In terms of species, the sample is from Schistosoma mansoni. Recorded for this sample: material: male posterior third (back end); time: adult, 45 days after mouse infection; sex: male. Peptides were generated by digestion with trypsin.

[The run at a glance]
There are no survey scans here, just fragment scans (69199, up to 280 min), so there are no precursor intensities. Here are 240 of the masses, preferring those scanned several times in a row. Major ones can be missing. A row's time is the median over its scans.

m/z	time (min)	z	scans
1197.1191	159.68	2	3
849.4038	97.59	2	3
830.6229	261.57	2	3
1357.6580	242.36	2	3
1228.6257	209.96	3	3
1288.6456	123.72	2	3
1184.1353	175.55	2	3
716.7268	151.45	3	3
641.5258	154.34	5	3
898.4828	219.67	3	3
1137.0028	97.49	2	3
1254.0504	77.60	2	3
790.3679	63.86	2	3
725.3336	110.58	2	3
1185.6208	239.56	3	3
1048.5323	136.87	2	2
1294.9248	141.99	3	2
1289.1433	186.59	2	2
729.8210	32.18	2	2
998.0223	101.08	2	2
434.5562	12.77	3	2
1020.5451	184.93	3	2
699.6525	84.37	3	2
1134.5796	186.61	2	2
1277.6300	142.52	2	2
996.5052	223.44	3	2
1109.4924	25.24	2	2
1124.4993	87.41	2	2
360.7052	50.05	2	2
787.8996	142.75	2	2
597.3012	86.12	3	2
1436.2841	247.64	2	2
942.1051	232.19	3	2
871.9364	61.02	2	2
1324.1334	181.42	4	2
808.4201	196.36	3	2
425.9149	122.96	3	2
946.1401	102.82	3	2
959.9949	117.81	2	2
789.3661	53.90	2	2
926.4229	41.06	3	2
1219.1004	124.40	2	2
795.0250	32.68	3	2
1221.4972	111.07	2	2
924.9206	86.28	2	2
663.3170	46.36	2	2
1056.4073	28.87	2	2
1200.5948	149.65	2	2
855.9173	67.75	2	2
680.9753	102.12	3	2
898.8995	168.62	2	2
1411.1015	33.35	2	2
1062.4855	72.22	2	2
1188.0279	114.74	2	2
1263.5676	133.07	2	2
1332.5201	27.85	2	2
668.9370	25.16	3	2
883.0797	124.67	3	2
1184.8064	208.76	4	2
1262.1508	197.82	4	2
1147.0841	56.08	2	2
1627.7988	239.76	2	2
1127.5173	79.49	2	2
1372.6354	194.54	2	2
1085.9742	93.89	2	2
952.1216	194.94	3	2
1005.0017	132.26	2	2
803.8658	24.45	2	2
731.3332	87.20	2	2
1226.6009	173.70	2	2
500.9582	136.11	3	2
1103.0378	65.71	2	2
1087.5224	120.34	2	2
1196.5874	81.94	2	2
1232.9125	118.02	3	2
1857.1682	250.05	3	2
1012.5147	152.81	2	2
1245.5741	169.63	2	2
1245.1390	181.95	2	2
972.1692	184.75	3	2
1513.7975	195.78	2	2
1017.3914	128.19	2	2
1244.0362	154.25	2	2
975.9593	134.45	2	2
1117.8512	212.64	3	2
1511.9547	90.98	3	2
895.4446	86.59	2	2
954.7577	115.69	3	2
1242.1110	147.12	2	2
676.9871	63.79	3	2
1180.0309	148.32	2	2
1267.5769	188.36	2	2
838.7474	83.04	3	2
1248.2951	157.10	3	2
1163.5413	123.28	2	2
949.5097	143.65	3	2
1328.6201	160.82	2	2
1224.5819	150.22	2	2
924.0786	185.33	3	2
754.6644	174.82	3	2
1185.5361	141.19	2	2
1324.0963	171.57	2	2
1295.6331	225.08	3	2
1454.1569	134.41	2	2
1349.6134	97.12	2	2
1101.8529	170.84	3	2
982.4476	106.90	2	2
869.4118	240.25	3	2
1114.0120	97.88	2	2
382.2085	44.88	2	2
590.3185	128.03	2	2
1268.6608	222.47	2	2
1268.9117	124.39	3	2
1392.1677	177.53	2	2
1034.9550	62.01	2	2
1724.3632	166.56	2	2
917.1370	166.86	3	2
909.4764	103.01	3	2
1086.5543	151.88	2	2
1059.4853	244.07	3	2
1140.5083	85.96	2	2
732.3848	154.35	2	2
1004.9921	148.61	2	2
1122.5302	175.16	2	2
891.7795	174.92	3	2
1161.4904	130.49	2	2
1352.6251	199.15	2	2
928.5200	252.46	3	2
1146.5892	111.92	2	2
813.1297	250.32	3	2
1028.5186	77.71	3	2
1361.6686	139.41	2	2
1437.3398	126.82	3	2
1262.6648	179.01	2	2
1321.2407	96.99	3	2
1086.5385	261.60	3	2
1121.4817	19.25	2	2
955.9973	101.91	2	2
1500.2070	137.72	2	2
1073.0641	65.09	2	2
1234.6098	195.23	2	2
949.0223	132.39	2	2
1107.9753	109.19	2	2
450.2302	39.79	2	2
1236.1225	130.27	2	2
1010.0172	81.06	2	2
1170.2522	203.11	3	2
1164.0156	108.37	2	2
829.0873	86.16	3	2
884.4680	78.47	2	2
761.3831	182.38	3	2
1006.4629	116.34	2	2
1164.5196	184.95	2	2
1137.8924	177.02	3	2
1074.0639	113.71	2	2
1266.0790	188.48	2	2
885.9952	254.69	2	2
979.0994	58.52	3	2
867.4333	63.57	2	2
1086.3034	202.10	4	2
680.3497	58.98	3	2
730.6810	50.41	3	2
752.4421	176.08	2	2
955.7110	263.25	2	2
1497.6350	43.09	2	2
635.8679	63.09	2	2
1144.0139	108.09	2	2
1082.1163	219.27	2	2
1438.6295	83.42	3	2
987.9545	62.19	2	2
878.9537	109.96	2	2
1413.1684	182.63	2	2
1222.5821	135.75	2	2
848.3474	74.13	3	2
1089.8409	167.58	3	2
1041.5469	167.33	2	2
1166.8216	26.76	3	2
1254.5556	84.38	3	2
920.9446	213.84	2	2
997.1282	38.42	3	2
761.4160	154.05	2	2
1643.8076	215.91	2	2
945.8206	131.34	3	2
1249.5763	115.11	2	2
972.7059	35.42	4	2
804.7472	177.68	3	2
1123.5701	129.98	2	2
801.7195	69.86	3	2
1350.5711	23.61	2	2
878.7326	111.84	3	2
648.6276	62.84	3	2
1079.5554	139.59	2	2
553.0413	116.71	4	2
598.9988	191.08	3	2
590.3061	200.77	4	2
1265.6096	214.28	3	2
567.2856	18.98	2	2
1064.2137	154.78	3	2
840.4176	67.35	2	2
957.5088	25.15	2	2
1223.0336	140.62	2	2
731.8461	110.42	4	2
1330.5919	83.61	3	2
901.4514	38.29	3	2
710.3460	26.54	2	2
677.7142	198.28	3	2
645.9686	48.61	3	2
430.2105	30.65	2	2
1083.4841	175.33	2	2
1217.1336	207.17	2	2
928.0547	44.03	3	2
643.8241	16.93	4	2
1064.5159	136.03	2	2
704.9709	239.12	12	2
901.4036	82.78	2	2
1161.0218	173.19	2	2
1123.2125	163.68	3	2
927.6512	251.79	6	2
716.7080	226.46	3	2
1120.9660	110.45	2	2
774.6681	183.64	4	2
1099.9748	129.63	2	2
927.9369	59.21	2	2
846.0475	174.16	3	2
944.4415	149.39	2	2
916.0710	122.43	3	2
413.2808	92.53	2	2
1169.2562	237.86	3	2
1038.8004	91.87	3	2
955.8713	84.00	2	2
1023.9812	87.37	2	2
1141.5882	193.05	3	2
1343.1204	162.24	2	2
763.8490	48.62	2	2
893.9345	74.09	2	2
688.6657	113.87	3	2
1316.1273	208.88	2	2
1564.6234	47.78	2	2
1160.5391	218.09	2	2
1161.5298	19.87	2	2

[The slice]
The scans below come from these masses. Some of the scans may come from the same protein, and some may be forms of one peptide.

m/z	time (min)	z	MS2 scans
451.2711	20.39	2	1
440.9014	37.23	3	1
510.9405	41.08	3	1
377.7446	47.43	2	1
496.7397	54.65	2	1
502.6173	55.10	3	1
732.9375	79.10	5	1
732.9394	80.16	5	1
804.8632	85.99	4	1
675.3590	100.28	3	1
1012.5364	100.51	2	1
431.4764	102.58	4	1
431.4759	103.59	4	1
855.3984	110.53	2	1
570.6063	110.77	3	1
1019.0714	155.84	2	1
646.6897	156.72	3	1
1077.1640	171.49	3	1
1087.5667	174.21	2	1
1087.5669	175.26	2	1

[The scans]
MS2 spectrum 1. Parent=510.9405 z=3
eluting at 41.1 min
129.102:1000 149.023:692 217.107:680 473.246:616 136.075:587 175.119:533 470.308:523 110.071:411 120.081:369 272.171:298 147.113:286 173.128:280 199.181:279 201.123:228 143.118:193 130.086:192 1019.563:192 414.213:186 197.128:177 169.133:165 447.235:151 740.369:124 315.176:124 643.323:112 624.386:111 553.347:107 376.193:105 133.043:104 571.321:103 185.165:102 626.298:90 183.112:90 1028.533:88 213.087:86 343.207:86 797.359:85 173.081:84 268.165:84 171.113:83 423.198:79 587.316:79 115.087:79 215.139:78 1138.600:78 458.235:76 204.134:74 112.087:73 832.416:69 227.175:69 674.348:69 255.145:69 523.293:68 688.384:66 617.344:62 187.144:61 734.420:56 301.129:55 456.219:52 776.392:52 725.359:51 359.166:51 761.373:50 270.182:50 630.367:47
Likeliest peptide: SLKPVASC[+57.0215]AM[+15.9949]PVVR
ID confidence: 0.90
From: NADH-ubiquinone oxidoreductase 75 kDa subunit, mitochondrial (A0A3Q0KEP5)
Identified fragments: y_1 at 175.119; y_4 at 470.308; a_2 at 173.128; b_2 at 201.123; y_6-CH4SO at 624.386; y_5-CH4SO at 553.347; imm. C(cam) at 133.043; b_2-H2O at 183.112; y_11-CH4SO at 1138.600; imm. R-NH3 at 112.087; y_6 at 688.384; y_5 at 617.344

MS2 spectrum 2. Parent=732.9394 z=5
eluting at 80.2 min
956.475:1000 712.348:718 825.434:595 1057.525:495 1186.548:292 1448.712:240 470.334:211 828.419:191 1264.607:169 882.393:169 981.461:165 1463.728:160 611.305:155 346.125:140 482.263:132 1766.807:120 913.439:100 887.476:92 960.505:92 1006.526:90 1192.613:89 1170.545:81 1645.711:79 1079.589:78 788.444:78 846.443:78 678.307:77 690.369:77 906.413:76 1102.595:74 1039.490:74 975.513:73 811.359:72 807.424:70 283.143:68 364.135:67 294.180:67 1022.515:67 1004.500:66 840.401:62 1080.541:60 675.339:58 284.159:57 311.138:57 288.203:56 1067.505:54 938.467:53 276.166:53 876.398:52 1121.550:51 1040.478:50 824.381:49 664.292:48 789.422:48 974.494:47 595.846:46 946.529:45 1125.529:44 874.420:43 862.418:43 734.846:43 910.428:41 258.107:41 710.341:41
Likeliest peptide: TTDKDLSNSPHVFEGEHSAAYDHDAFLGRDEAK via the M+1 peak
ID confidence: 0.35
Close rivals: TTDKDLSN[+0.9840]SPHVFEGEHSAAYDHDAFLGRDEAK - 0.25; something else - 0.40
The extra dalton could be deamidation or an isotope peak.
From: Reticulocalbin-3 (G4V611), if the peptide is right
Identified fragments, assuming the first: y_9 at 1006.526; y_12-H2O^2 at 678.307; y_6 at 675.339; y_10 at 1121.550; y_16-H2O^2 at 874.420

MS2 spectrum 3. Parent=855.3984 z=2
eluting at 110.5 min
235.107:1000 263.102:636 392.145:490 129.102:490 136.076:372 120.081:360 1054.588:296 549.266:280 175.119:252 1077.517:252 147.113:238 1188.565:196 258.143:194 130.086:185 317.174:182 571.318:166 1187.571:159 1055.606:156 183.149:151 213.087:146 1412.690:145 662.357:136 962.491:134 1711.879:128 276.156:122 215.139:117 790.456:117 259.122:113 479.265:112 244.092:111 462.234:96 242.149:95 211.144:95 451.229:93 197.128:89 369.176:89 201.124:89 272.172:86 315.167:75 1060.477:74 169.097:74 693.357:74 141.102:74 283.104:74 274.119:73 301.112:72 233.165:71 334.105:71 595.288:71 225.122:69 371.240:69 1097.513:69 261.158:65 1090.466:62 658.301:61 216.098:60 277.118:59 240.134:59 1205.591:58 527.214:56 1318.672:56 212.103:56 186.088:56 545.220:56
Likeliest peptide: DFELQDGDKLSWEK
ID confidence: 0.90
From: Reticulocalbin-3 (G4V611)
Identified fragments: a_2 at 235.107; b_2 at 263.102; b_3 at 392.145; y_1-H2O at 129.102; imm. F at 120.081; y_4 at 549.266; y_9 at 1077.517; y_1 at 147.113; y_10-NH3 at 1188.565; y_2-H2O at 258.143; y_1-NH3 at 130.086; y_10-H2O at 1187.571; y_5 at 662.357; y_8 at 962.491; y_2 at 276.156; y_6 at 790.456; int. QD at 244.092; y_3 at 462.234; int. LQ at 242.149; int. LS at 201.124; y_9-NH3 at 1060.477; int. SW at 274.119; int. QDG at 301.112; int. QD-CO at 216.098; int. FE at 277.118; y_10 at 1205.591; y_11 at 1318.672

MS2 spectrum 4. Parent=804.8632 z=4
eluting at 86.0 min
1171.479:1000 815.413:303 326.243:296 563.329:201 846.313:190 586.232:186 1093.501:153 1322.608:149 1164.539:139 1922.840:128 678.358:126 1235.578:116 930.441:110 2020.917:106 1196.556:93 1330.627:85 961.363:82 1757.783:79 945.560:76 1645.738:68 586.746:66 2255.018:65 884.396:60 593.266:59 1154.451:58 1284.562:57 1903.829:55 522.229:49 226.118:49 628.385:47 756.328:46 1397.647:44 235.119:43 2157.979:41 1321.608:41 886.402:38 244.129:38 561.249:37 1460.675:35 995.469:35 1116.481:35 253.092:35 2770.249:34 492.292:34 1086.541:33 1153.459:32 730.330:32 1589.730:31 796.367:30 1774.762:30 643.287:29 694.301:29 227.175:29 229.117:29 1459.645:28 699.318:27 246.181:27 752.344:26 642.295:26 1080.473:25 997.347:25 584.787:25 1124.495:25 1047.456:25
Likeliest peptide: TTDKDLSNSPHVFEGEHSAAYDHDAFLGR
ID confidence: 0.90
From: Reticulocalbin-3 (G4V611)
Identified fragments: y_7 at 815.413; y_5 at 563.329; y_9 at 1093.501; y_12 at 1322.608; y_10 at 1164.539; y_6 at 678.358; y_11 at 1235.578; y_8 at 930.441; y_18 at 2020.917; b_11 at 1196.556; b_16 at 1757.783; y_15 at 1645.738; y_20 at 2255.018; y_17-H2O at 1903.829; y_19 at 2157.979; b_5 at 561.249; y_4 at 492.292; y_13^2 at 730.330; y_16 at 1774.762; y_20^3 at 752.344
Likely co-fragmented peptide: VILIPIDGSDHC[+57.0215]DR (2+), giving b_3 at 326.243; y_7 at 846.313; y_10 at 1171.479; y_11 at 1284.562; y_12 at 1397.647

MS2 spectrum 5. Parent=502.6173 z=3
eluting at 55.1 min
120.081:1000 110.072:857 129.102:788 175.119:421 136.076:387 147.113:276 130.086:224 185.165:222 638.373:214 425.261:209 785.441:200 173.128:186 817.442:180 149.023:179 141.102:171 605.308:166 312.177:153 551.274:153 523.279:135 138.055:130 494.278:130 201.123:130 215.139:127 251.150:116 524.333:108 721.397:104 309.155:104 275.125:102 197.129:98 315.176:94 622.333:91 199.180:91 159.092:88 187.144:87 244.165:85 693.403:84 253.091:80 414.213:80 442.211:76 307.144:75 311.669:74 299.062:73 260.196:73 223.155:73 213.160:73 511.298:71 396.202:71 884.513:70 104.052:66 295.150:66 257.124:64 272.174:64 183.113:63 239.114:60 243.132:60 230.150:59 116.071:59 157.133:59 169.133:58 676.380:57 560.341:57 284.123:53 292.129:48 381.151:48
Likeliest peptide: KLDHQVFNVLHR
ID confidence: 0.99
From: NADH-ubiquinone oxidoreductase 75 kDa subunit, mitochondrial (A0A3Q0KEP5)
Identified fragments: imm. F at 120.081; imm. H at 110.072; y_1 at 175.119; y_5 at 638.373; y_3 at 425.261; y_6 at 785.441; b_5-NH3 at 605.308; y_2 at 312.177; b_4 at 494.278; y_4 at 524.333; b_6 at 721.397; b_5 at 622.333; a_6 at 693.403; b_5^2 at 311.669; y_7 at 884.513; y_2-NH3 at 295.150; int. DHQ at 381.151

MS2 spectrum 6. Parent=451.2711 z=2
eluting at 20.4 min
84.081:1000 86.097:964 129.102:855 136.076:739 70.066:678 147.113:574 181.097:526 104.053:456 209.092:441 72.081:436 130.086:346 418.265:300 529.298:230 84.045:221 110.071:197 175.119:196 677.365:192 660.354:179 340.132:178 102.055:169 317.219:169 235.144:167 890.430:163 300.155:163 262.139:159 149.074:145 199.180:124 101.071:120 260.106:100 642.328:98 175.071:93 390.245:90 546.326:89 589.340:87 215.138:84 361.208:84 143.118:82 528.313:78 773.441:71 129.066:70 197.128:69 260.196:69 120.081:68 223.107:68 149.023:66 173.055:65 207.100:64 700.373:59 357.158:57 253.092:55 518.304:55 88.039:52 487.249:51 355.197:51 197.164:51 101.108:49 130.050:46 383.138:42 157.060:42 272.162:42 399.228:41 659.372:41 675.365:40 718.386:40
Likeliest peptide: KLGEIVDK
ID confidence: 0.99
From: Reticulocalbin-3 (G4V611)
Identified fragments: imm. K-NH3 at 84.081; imm. L/I at 86.097; y_1-H2O at 129.102; y_1 at 147.113; imm. V at 72.081; y_1-NH3 at 130.086; imm. E-H2O at 84.045; y_6 at 660.354; imm. E at 102.055; int. LGE at 300.155; y_2 at 262.139; y_3 at 361.208; y_7 at 773.441; imm. D at 88.039; a_1 at 101.108

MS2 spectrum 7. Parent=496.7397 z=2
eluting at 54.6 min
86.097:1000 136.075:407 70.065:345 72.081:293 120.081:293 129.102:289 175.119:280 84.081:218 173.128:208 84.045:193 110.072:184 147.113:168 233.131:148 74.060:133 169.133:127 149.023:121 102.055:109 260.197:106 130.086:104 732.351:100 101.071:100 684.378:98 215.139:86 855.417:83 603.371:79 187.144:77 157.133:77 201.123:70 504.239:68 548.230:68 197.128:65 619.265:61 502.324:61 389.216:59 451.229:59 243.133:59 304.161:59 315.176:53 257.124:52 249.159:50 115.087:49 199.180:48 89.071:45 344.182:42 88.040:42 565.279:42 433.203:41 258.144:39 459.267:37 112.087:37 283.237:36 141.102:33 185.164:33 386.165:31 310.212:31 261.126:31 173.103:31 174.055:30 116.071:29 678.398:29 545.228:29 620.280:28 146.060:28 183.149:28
Likeliest peptide: YPLDDNQK
ID confidence: 0.75
Close rivals: something else - 0.25
From: Putative macroglobulin/complement (A0A3Q0KJ08), if the peptide is right
Identified fragments: imm. L/I at 86.097; imm. Y at 136.075; imm. P at 70.065; y_1-H2O at 129.102; imm. K-NH3 at 84.081; imm. Q-NH3 at 84.045; y_1 at 147.113; a_2 at 233.131; y_1-NH3 at 130.086; y_6 at 732.351; imm. Q at 101.071; y_4 at 504.239; y_5 at 619.265; y_3 at 389.216; imm. D at 88.040; y_2-NH3 at 258.144; b_2 at 261.126

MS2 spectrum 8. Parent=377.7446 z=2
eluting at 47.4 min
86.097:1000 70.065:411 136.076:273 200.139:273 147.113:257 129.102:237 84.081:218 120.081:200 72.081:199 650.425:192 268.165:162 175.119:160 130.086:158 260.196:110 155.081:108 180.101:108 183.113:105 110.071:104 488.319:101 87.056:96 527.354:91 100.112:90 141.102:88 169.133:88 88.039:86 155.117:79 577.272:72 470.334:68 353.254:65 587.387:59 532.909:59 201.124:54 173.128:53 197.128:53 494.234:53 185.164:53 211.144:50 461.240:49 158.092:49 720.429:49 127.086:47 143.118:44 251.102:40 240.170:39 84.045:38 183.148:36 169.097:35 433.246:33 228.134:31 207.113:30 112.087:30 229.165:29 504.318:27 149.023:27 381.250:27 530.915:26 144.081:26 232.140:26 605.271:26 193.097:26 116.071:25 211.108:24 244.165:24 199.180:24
Likeliest peptide: NLGPLIK
ID confidence: 0.85
Close rivals: something else - 0.15
From: NADH-ubiquinone oxidoreductase 75 kDa subunit, mitochondrial (A0A3Q0KEP5)
Identified fragments: imm. L/I at 86.097; imm. P at 70.065; a_2 at 200.139; y_1 at 147.113; y_1-H2O at 129.102; imm. K-NH3 at 84.081; int. LGP at 268.165; y_1-NH3 at 130.086; y_2 at 260.196; a_1 at 87.056; y_5 at 527.354; y_4 at 470.334; b_2 at 228.134; int. LGPL at 381.250; b_2-NH3 at 211.108

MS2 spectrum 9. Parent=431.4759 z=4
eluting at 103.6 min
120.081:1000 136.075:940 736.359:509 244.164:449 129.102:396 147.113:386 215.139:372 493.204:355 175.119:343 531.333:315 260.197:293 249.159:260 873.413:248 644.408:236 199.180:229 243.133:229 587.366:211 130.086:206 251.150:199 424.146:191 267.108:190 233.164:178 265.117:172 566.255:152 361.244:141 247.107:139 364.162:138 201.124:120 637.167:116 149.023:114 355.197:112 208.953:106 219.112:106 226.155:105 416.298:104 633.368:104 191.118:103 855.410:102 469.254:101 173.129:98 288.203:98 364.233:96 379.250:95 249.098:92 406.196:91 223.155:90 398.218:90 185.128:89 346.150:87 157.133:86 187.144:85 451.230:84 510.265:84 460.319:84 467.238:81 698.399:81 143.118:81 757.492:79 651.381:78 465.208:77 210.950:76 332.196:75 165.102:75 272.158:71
Likeliest peptide: LEYLAFLHPEHEPK
ID confidence: 0.99
From: Reticulocalbin-3 (G4V611)
Identified fragments: imm. F at 120.081; imm. Y at 136.075; y_6 at 736.359; y_2 at 244.164; y_1-H2O at 129.102; y_1 at 147.113; a_2 at 215.139; int. PEHE at 493.204; y_7 at 873.413; b_2 at 243.133; y_1-NH3 at 130.086; int. HPE at 364.162; y_3-H2O at 355.197; y_2-H2O at 226.155; y_7-H2O at 855.410; int. AFLH at 469.254; b_3 at 406.196; int. FLH at 398.218; int. HPE-H2O at 346.150; y_4 at 510.265; int. LAF at 332.196

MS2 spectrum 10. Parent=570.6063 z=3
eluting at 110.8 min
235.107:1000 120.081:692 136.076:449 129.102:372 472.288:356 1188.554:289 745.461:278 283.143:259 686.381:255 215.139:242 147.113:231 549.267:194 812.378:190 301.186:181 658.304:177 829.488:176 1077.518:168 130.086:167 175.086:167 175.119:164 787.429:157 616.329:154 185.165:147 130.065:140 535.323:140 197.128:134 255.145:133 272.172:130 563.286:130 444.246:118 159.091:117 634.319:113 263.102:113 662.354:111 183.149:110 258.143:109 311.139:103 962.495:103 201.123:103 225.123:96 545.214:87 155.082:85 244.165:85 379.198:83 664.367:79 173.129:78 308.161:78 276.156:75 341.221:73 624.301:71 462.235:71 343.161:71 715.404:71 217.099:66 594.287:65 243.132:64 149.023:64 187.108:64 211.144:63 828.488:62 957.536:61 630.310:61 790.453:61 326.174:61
The same neutral mass as scan 3, in a different charge state and at about the same time. Recurring here: scan 3's y_1, y_2, y_3, y_4, y_5, y_6, y_8 and y_9.
Likeliest peptide: DFELQDGDKLSWEK
ID confidence: 0.99
From: Reticulocalbin-3 (G4V611)
Identified fragments: a_2 at 235.107; imm. F at 120.081; y_1-H2O at 129.102; y_10-NH3 at 1188.554; y_1 at 147.113; y_4 at 549.267; y_9 at 1077.518; y_1-NH3 at 130.086; int. DKLS at 444.246; imm. W at 159.091; b_2 at 263.102; y_5 at 662.354; y_2-H2O at 258.143; y_8 at 962.495; y_2 at 276.156; y_3 at 462.235; y_10-H2O^2 at 594.287; y_6 at 790.453
Likely co-fragmented peptide: YFLVSIDGPK (2+), giving y_2 at 244.165; y_3 at 301.186; b_2 at 311.139; y_6 at 616.329; y_7 at 715.404; y_8 at 828.488

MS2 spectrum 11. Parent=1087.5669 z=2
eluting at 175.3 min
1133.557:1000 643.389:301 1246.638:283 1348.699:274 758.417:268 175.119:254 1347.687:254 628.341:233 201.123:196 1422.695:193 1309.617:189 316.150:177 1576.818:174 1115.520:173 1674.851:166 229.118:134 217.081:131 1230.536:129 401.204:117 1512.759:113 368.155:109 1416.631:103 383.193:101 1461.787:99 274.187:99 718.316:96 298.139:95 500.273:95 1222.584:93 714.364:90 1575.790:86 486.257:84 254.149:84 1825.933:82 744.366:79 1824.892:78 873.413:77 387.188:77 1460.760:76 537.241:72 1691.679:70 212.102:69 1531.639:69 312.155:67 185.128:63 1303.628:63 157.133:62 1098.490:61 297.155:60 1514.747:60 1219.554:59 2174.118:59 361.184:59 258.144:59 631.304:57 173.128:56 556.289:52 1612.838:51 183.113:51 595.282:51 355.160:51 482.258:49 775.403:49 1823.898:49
Likeliest peptide: AISEVVDITLPYDDLNQIR
ID confidence: 0.99
From: NADH-ubiquinone oxidoreductase 75 kDa subunit, mitochondrial (A0A3Q0KEP5)
Identified fragments: y_9 at 1133.557; y_5 at 643.389; y_10 at 1246.638; y_11 13C at 1348.699; y_6 at 758.417; y_1 at 175.119; y_11 at 1347.687; int. IS at 201.123; int. SEV at 316.150; y_14 at 1674.851; int. EV at 229.118; int. SE at 217.081; b_4 at 401.204; b_4-H2O at 383.193; int. SEV-H2O at 298.139; b_5 at 500.273; b_7 at 714.364; y_13 at 1575.790; b_3-H2O at 254.149; y_12 at 1460.760; b_2 at 185.128; a_2 at 157.133; p at 2174.118; int. IS-CO at 173.128; int. IS-H2O at 183.113; b_5-H2O at 482.258

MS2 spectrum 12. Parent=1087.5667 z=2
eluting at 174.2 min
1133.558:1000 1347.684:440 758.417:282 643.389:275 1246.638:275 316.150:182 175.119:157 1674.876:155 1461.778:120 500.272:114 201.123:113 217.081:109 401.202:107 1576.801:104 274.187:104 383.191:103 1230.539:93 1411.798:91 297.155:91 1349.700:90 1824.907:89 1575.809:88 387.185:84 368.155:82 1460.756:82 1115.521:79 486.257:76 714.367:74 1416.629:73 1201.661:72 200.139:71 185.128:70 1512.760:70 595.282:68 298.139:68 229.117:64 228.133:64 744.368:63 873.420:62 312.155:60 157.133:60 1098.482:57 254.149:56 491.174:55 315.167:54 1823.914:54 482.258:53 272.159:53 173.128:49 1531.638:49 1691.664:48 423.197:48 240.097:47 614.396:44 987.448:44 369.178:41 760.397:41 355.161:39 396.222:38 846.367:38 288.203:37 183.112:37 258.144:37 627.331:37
The same precursor as scan 11. The peaks in common include scan 11's y_5, y_6, y_9, y_10, y_11, y_12, y_13 and y_14.
Likeliest peptide: AISEVVDITLPYDDLNQIR
ID confidence: 0.99
From: NADH-ubiquinone oxidoreductase 75 kDa subunit, mitochondrial (A0A3Q0KEP5)
Identified fragments: y_9 at 1133.558; y_11 at 1347.684; y_6 at 758.417; y_5 at 643.389; y_10 at 1246.638; int. SEV at 316.150; y_1 at 175.119; y_14 at 1674.876; b_5 at 500.272; int. IS at 201.123; int. SE at 217.081; b_4 at 401.202; y_13 13C at 1576.801; b_4-H2O at 383.191; y_13 at 1575.809; y_12 at 1460.756; b_7 at 714.367; int. LN-CO at 200.139; b_2 at 185.128; int. SEV-H2O at 298.139; int. EV at 229.117; int. LN at 228.133; a_2 at 157.133; b_3-H2O at 254.149; int. PYDD at 491.174; b_5-H2O at 482.258; b_3 at 272.159; int. IS-CO at 173.128; y_2 at 288.203; int. IS-H2O at 183.112

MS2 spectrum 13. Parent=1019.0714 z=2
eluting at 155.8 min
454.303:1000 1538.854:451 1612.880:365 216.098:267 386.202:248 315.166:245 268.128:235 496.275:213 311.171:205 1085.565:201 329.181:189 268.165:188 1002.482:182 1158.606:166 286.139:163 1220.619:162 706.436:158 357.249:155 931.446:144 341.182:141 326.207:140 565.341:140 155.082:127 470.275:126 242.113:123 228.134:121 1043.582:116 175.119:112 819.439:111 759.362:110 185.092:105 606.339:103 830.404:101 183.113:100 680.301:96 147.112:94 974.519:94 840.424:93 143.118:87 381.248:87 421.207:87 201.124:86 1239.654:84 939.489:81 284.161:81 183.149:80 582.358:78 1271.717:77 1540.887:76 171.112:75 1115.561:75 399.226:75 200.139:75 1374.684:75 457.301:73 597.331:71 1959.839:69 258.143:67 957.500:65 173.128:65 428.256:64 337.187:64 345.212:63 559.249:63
Likeliest peptide: ISQVAPGLLDFNTVQPPLK
ID confidence: 0.99
From: NADH-ubiquinone oxidoreductase 75 kDa subunit, mitochondrial (A0A3Q0KEP5)
Identified fragments: y_4 at 454.303; y_14 at 1538.854; int. SQVA at 386.202; int. SQV at 315.166; int. PGLLD at 496.275; b_3-H2O at 311.171; b_3 at 329.181; int. VAP at 268.165; y_10 at 1158.606; y_3 at 357.249; y_5-NH3 at 565.341; y_9 at 1043.582; b_2-H2O at 183.113; y_1 at 147.112; int. PGLL at 381.248; b_2 at 201.124; y_5 at 582.358; y_11 at 1271.717; a_2 at 173.128; b_4 at 428.256

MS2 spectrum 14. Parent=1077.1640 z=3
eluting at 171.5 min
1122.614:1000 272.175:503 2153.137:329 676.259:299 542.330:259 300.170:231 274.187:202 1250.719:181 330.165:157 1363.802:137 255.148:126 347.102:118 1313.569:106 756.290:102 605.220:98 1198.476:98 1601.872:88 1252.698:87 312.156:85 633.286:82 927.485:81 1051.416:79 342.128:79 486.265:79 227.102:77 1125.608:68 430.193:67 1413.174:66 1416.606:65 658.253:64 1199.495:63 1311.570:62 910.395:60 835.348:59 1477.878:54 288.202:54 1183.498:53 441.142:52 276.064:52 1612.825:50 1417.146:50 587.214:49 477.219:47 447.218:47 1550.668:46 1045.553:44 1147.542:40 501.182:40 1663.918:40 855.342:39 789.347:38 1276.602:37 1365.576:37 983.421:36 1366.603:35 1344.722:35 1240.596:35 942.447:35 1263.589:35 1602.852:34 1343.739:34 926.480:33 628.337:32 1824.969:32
Likeliest peptide: WIVPEDYNHVQAEVTHLFSESDADQDGK
ID confidence: 0.90
From: Reticulocalbin-3 (G4V611)
Identified fragments: a_2 at 272.175; b_2 at 300.170; y_11 at 1198.476; y_6 at 633.286; y_10 at 1051.416; y_4-NH3 at 430.193; y_12 at 1311.570; y_8 at 835.348; y_4 at 447.218

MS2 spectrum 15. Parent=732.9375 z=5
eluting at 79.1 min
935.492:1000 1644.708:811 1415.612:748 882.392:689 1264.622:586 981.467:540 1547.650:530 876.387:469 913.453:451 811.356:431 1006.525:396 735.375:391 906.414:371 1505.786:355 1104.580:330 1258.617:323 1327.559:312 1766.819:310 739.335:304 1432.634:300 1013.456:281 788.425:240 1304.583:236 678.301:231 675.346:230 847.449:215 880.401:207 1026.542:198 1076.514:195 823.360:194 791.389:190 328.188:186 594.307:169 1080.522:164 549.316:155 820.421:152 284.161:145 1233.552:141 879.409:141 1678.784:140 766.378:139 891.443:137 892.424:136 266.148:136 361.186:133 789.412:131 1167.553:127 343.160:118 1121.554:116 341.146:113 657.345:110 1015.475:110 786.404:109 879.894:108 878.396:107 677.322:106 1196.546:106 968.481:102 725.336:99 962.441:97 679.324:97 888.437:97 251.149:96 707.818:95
Likeliest peptide: TTDKDLSNSPHVFEGEHSAAYDHDAFLGRDEAK via the M+1 peak
ID confidence: 0.80
Close rivals: TTDKDLSN[+0.9840]SPHVFEGEHSAAYDHDAFLGRDEAK - 0.05
The extra dalton could be deamidation or an isotope peak.
From: Reticulocalbin-3 (G4V611)
Identified fragments, assuming the first: y_8 at 935.492; y_9 at 1006.525; y_11 at 1258.617; b_24^2 at 1327.559; y_7 at 788.425; y_6 at 675.346; b_16^2 at 879.409; y_15 at 1678.784; y_10 at 1121.554; b_11 at 1196.546; b_9 at 962.441

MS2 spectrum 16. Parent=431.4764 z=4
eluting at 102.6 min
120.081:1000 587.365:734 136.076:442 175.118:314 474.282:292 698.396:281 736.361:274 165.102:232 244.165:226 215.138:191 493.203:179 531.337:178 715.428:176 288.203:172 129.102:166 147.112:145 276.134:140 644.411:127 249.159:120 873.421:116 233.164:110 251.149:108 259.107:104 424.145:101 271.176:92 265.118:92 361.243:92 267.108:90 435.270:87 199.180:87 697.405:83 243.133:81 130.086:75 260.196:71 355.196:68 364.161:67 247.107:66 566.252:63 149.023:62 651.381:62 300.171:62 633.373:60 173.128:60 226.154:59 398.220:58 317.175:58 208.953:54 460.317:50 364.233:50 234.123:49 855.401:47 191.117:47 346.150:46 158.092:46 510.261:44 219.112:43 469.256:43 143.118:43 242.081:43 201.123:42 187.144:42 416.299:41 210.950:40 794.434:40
Same precursor as scan 9. The peaks in common include scan 9's b_2, y_1, y_2, y_4, y_6 and y_7.
Likeliest peptide: LEYLAFLHPEHEPK
ID confidence: 0.90
From: Reticulocalbin-3 (G4V611)
Identified fragments: imm. F at 120.081; imm. Y at 136.076; y_6 at 736.361; y_2 at 244.165; a_2 at 215.138; int. PEHE at 493.203; y_1-H2O at 129.102; y_1 at 147.112; y_7 at 873.421; b_2 at 243.133; y_1-NH3 at 130.086; y_3-H2O at 355.196; int. HPE at 364.161; y_2-H2O at 226.154; int. FLH at 398.220; y_7-H2O at 855.401; int. HPE-H2O at 346.150; y_4 at 510.261; int. AFLH at 469.256

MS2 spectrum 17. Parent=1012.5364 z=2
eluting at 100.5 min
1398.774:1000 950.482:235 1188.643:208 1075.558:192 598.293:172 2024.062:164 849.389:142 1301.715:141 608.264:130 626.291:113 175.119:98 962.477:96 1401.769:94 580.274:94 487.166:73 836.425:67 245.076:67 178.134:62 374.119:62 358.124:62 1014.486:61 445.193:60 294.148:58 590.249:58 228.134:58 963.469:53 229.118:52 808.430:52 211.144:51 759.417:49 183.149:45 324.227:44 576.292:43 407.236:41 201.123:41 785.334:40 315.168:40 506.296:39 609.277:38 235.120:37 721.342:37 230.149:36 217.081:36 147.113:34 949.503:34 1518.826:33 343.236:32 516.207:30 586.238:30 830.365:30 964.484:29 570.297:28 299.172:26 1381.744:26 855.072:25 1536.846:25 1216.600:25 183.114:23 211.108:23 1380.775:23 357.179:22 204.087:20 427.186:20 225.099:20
Likeliest peptide: LNSSSHPIIILGSEC[+57.0215]LQR
ID confidence: 0.99
From: NADH-ubiquinone oxidoreductase 75 kDa subunit, mitochondrial (A0A3Q0KEP5)
Identified fragments: y_12 at 1398.774; y_10 at 1188.643; y_9 at 1075.558; a_6 at 598.293; p at 2024.062; y_7 at 849.389; y_11 at 1301.715; b_6 at 626.291; y_1 at 175.119; y_8 at 962.477; b_8 at 836.425; b_2 at 228.134; a_8 at 808.430; int. PI at 211.144; y_13-H2O^2 at 759.417; int. PI-CO at 183.149; int. PII at 324.227; y_4 at 576.292; b_3 at 315.168; int. HP at 235.120; int. SE at 217.081; b_9 at 949.503; y_13-NH3 at 1518.826; y_12-NH3 at 1381.744; b_2-NH3 at 211.108; y_12-H2O at 1380.775; int. SH at 225.099

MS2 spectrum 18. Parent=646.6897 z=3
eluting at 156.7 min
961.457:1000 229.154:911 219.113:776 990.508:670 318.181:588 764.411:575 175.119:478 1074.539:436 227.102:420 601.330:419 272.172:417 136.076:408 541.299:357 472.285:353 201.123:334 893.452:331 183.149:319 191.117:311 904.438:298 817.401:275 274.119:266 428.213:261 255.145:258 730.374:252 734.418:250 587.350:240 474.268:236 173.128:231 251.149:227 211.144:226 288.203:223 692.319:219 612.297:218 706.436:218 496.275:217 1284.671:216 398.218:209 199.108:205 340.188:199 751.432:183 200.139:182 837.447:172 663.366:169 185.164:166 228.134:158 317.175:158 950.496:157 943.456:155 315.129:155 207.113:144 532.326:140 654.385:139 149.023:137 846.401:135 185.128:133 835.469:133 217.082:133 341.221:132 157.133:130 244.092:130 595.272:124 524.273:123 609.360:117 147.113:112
Likeliest peptide: IAENLLPILGSSEESIPR
ID confidence: 0.99
From: NADH-ubiquinone oxidoreductase 75 kDa subunit, mitochondrial (A0A3Q0KEP5)
Identified fragments: y_9 at 961.457; y_1 at 175.119; y_10 at 1074.539; y_5 at 601.330; y_2 at 272.172; b_5 at 541.299; y_4 at 472.285; y_8 at 904.438; y_7 at 817.401; b_4 at 428.213; y_2-NH3 at 255.145; y_6 at 730.374; b_7-NH3 at 734.418; y_12 at 1284.671; b_7 at 751.432; y_4-NH3^2 at 228.134; y_9-H2O at 943.456; int. AEN at 315.129; b_6 at 654.385; b_2 at 185.128; int. NLL at 341.221; a_2 at 157.133; b_5-NH3 at 524.273

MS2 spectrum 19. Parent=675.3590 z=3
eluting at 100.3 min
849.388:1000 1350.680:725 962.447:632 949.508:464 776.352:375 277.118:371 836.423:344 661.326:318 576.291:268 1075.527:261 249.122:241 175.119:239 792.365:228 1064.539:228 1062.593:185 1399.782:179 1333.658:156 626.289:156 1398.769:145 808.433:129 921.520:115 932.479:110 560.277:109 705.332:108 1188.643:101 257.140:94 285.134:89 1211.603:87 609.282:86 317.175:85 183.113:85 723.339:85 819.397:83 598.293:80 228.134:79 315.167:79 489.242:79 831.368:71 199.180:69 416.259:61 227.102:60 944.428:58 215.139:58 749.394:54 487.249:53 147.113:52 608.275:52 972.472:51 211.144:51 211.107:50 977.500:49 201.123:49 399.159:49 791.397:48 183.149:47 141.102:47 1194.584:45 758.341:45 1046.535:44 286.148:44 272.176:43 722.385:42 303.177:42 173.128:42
Same neutral mass as scan 17, in a different charge state and at about the same time. Recurring here: scan 17's b_6, b_8, b_9, y_1, y_4, y_7, y_10 and y_12.
Likeliest peptide: LNSSSHPIIILGSEC[+57.0215]LQR
ID confidence: 0.99
From: NADH-ubiquinone oxidoreductase 75 kDa subunit, mitochondrial (A0A3Q0KEP5)
Identified fragments: y_7 at 849.388; b_9 at 949.508; b_8 at 836.423; y_4 at 576.291; y_1 at 175.119; y_6 at 792.365; b_10 at 1062.593; y_12 13C at 1399.782; b_6 at 626.289; y_12 at 1398.769; a_8 at 808.433; b_9-NH3 at 932.479; y_5 at 705.332; y_10 at 1188.643; b_7 at 723.339; b_8-NH3 at 819.397; a_6 at 598.293; b_2 at 228.134; b_3 at 315.167; y_7-H2O at 831.368; y_3 at 416.259; b_6-H2O at 608.275; int. PI at 211.144; b_2-NH3 at 211.107; int. SSSH at 399.159; int. PI-CO at 183.149; y_2-NH3 at 286.148; y_2 at 303.177

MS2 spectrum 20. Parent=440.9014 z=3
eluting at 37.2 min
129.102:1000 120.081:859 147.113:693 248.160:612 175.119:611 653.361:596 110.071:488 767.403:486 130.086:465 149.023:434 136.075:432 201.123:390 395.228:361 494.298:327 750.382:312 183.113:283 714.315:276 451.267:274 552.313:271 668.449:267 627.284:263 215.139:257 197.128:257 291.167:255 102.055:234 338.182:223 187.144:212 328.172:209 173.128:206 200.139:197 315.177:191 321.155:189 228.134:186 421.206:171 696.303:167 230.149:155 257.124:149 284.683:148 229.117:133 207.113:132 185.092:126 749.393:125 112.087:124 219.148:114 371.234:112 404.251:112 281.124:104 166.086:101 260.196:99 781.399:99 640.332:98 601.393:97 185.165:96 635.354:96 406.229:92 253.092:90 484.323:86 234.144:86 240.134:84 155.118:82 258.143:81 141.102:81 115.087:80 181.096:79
Likeliest peptide: no peptide assigned

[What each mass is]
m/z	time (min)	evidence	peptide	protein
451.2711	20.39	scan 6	KLGEIVDK	Reticulocalbin-3 (G4V611)
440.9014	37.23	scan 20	no label	-
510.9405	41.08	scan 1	SLKPVASC[+57.0215]AM[+15.9949]PVVR	NADH-ubiquinone oxidoreductase 75 kDa subunit, mitochondrial (A0A3Q0KEP5)
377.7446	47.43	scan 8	NLGPLIK	NADH-ubiquinone oxidoreductase 75 kDa subunit, mitochondrial (A0A3Q0KEP5)
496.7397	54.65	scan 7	YPLDDNQK (uncertain)	Putative macroglobulin/complement (A0A3Q0KJ08), if the peptide is right
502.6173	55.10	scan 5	KLDHQVFNVLHR	NADH-ubiquinone oxidoreductase 75 kDa subunit, mitochondrial (A0A3Q0KEP5)
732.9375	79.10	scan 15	TTDKDLSNSPHVFEGEHSAAYDHDAFLGRDEAK via the M+1 peak (uncertain)	Reticulocalbin-3 (G4V611)
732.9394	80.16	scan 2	TTDKDLSNSPHVFEGEHSAAYDHDAFLGRDEAK via the M+1 peak (only a guess)	Reticulocalbin-3 (G4V611), if the peptide is right
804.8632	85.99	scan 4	TTDKDLSNSPHVFEGEHSAAYDHDAFLGR	Reticulocalbin-3 (G4V611)
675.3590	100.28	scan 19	LNSSSHPIIILGSEC[+57.0215]LQR	NADH-ubiquinone oxidoreductase 75 kDa subunit, mitochondrial (A0A3Q0KEP5)
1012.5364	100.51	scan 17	LNSSSHPIIILGSEC[+57.0215]LQR	NADH-ubiquinone oxidoreductase 75 kDa subunit, mitochondrial (A0A3Q0KEP5)
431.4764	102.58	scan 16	LEYLAFLHPEHEPK	Reticulocalbin-3 (G4V611)
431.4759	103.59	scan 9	LEYLAFLHPEHEPK	Reticulocalbin-3 (G4V611)
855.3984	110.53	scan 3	DFELQDGDKLSWEK	Reticulocalbin-3 (G4V611)
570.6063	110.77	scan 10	DFELQDGDKLSWEK	Reticulocalbin-3 (G4V611)
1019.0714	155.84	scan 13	ISQVAPGLLDFNTVQPPLK	NADH-ubiquinone oxidoreductase 75 kDa subunit, mitochondrial (A0A3Q0KEP5)
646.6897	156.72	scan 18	IAENLLPILGSSEESIPR	NADH-ubiquinone oxidoreductase 75 kDa subunit, mitochondrial (A0A3Q0KEP5)
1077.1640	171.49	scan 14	WIVPEDYNHVQAEVTHLFSESDADQDGK	Reticulocalbin-3 (G4V611)
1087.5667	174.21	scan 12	AISEVVDITLPYDDLNQIR	NADH-ubiquinone oxidoreductase 75 kDa subunit, mitochondrial (A0A3Q0KEP5)
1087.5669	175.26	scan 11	AISEVVDITLPYDDLNQIR	NADH-ubiquinone oxidoreductase 75 kDa subunit, mitochondrial (A0A3Q0KEP5)

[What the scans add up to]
- Scans 1, 5, 8, 11, 12, 13, 17, 18 and 19: 7 peptides of NADH-ubiquinone oxidoreductase 75 kDa subunit, mitochondrial (A0A3Q0KEP5). These scans cover residues 120-133, 203-209, 364-381, 511-528, 550-561, 668-686 and 689-707 of its 767 residues.
- Scans 3, 4, 6, 9, 10, 14, 15 and 16: 6 peptides of Reticulocalbin-3 (G4V611). These scans cover residues 29-61, 74-81, 117-130, 175-188 and 259-286 of its 317 residues. Scan 2 may belong here too.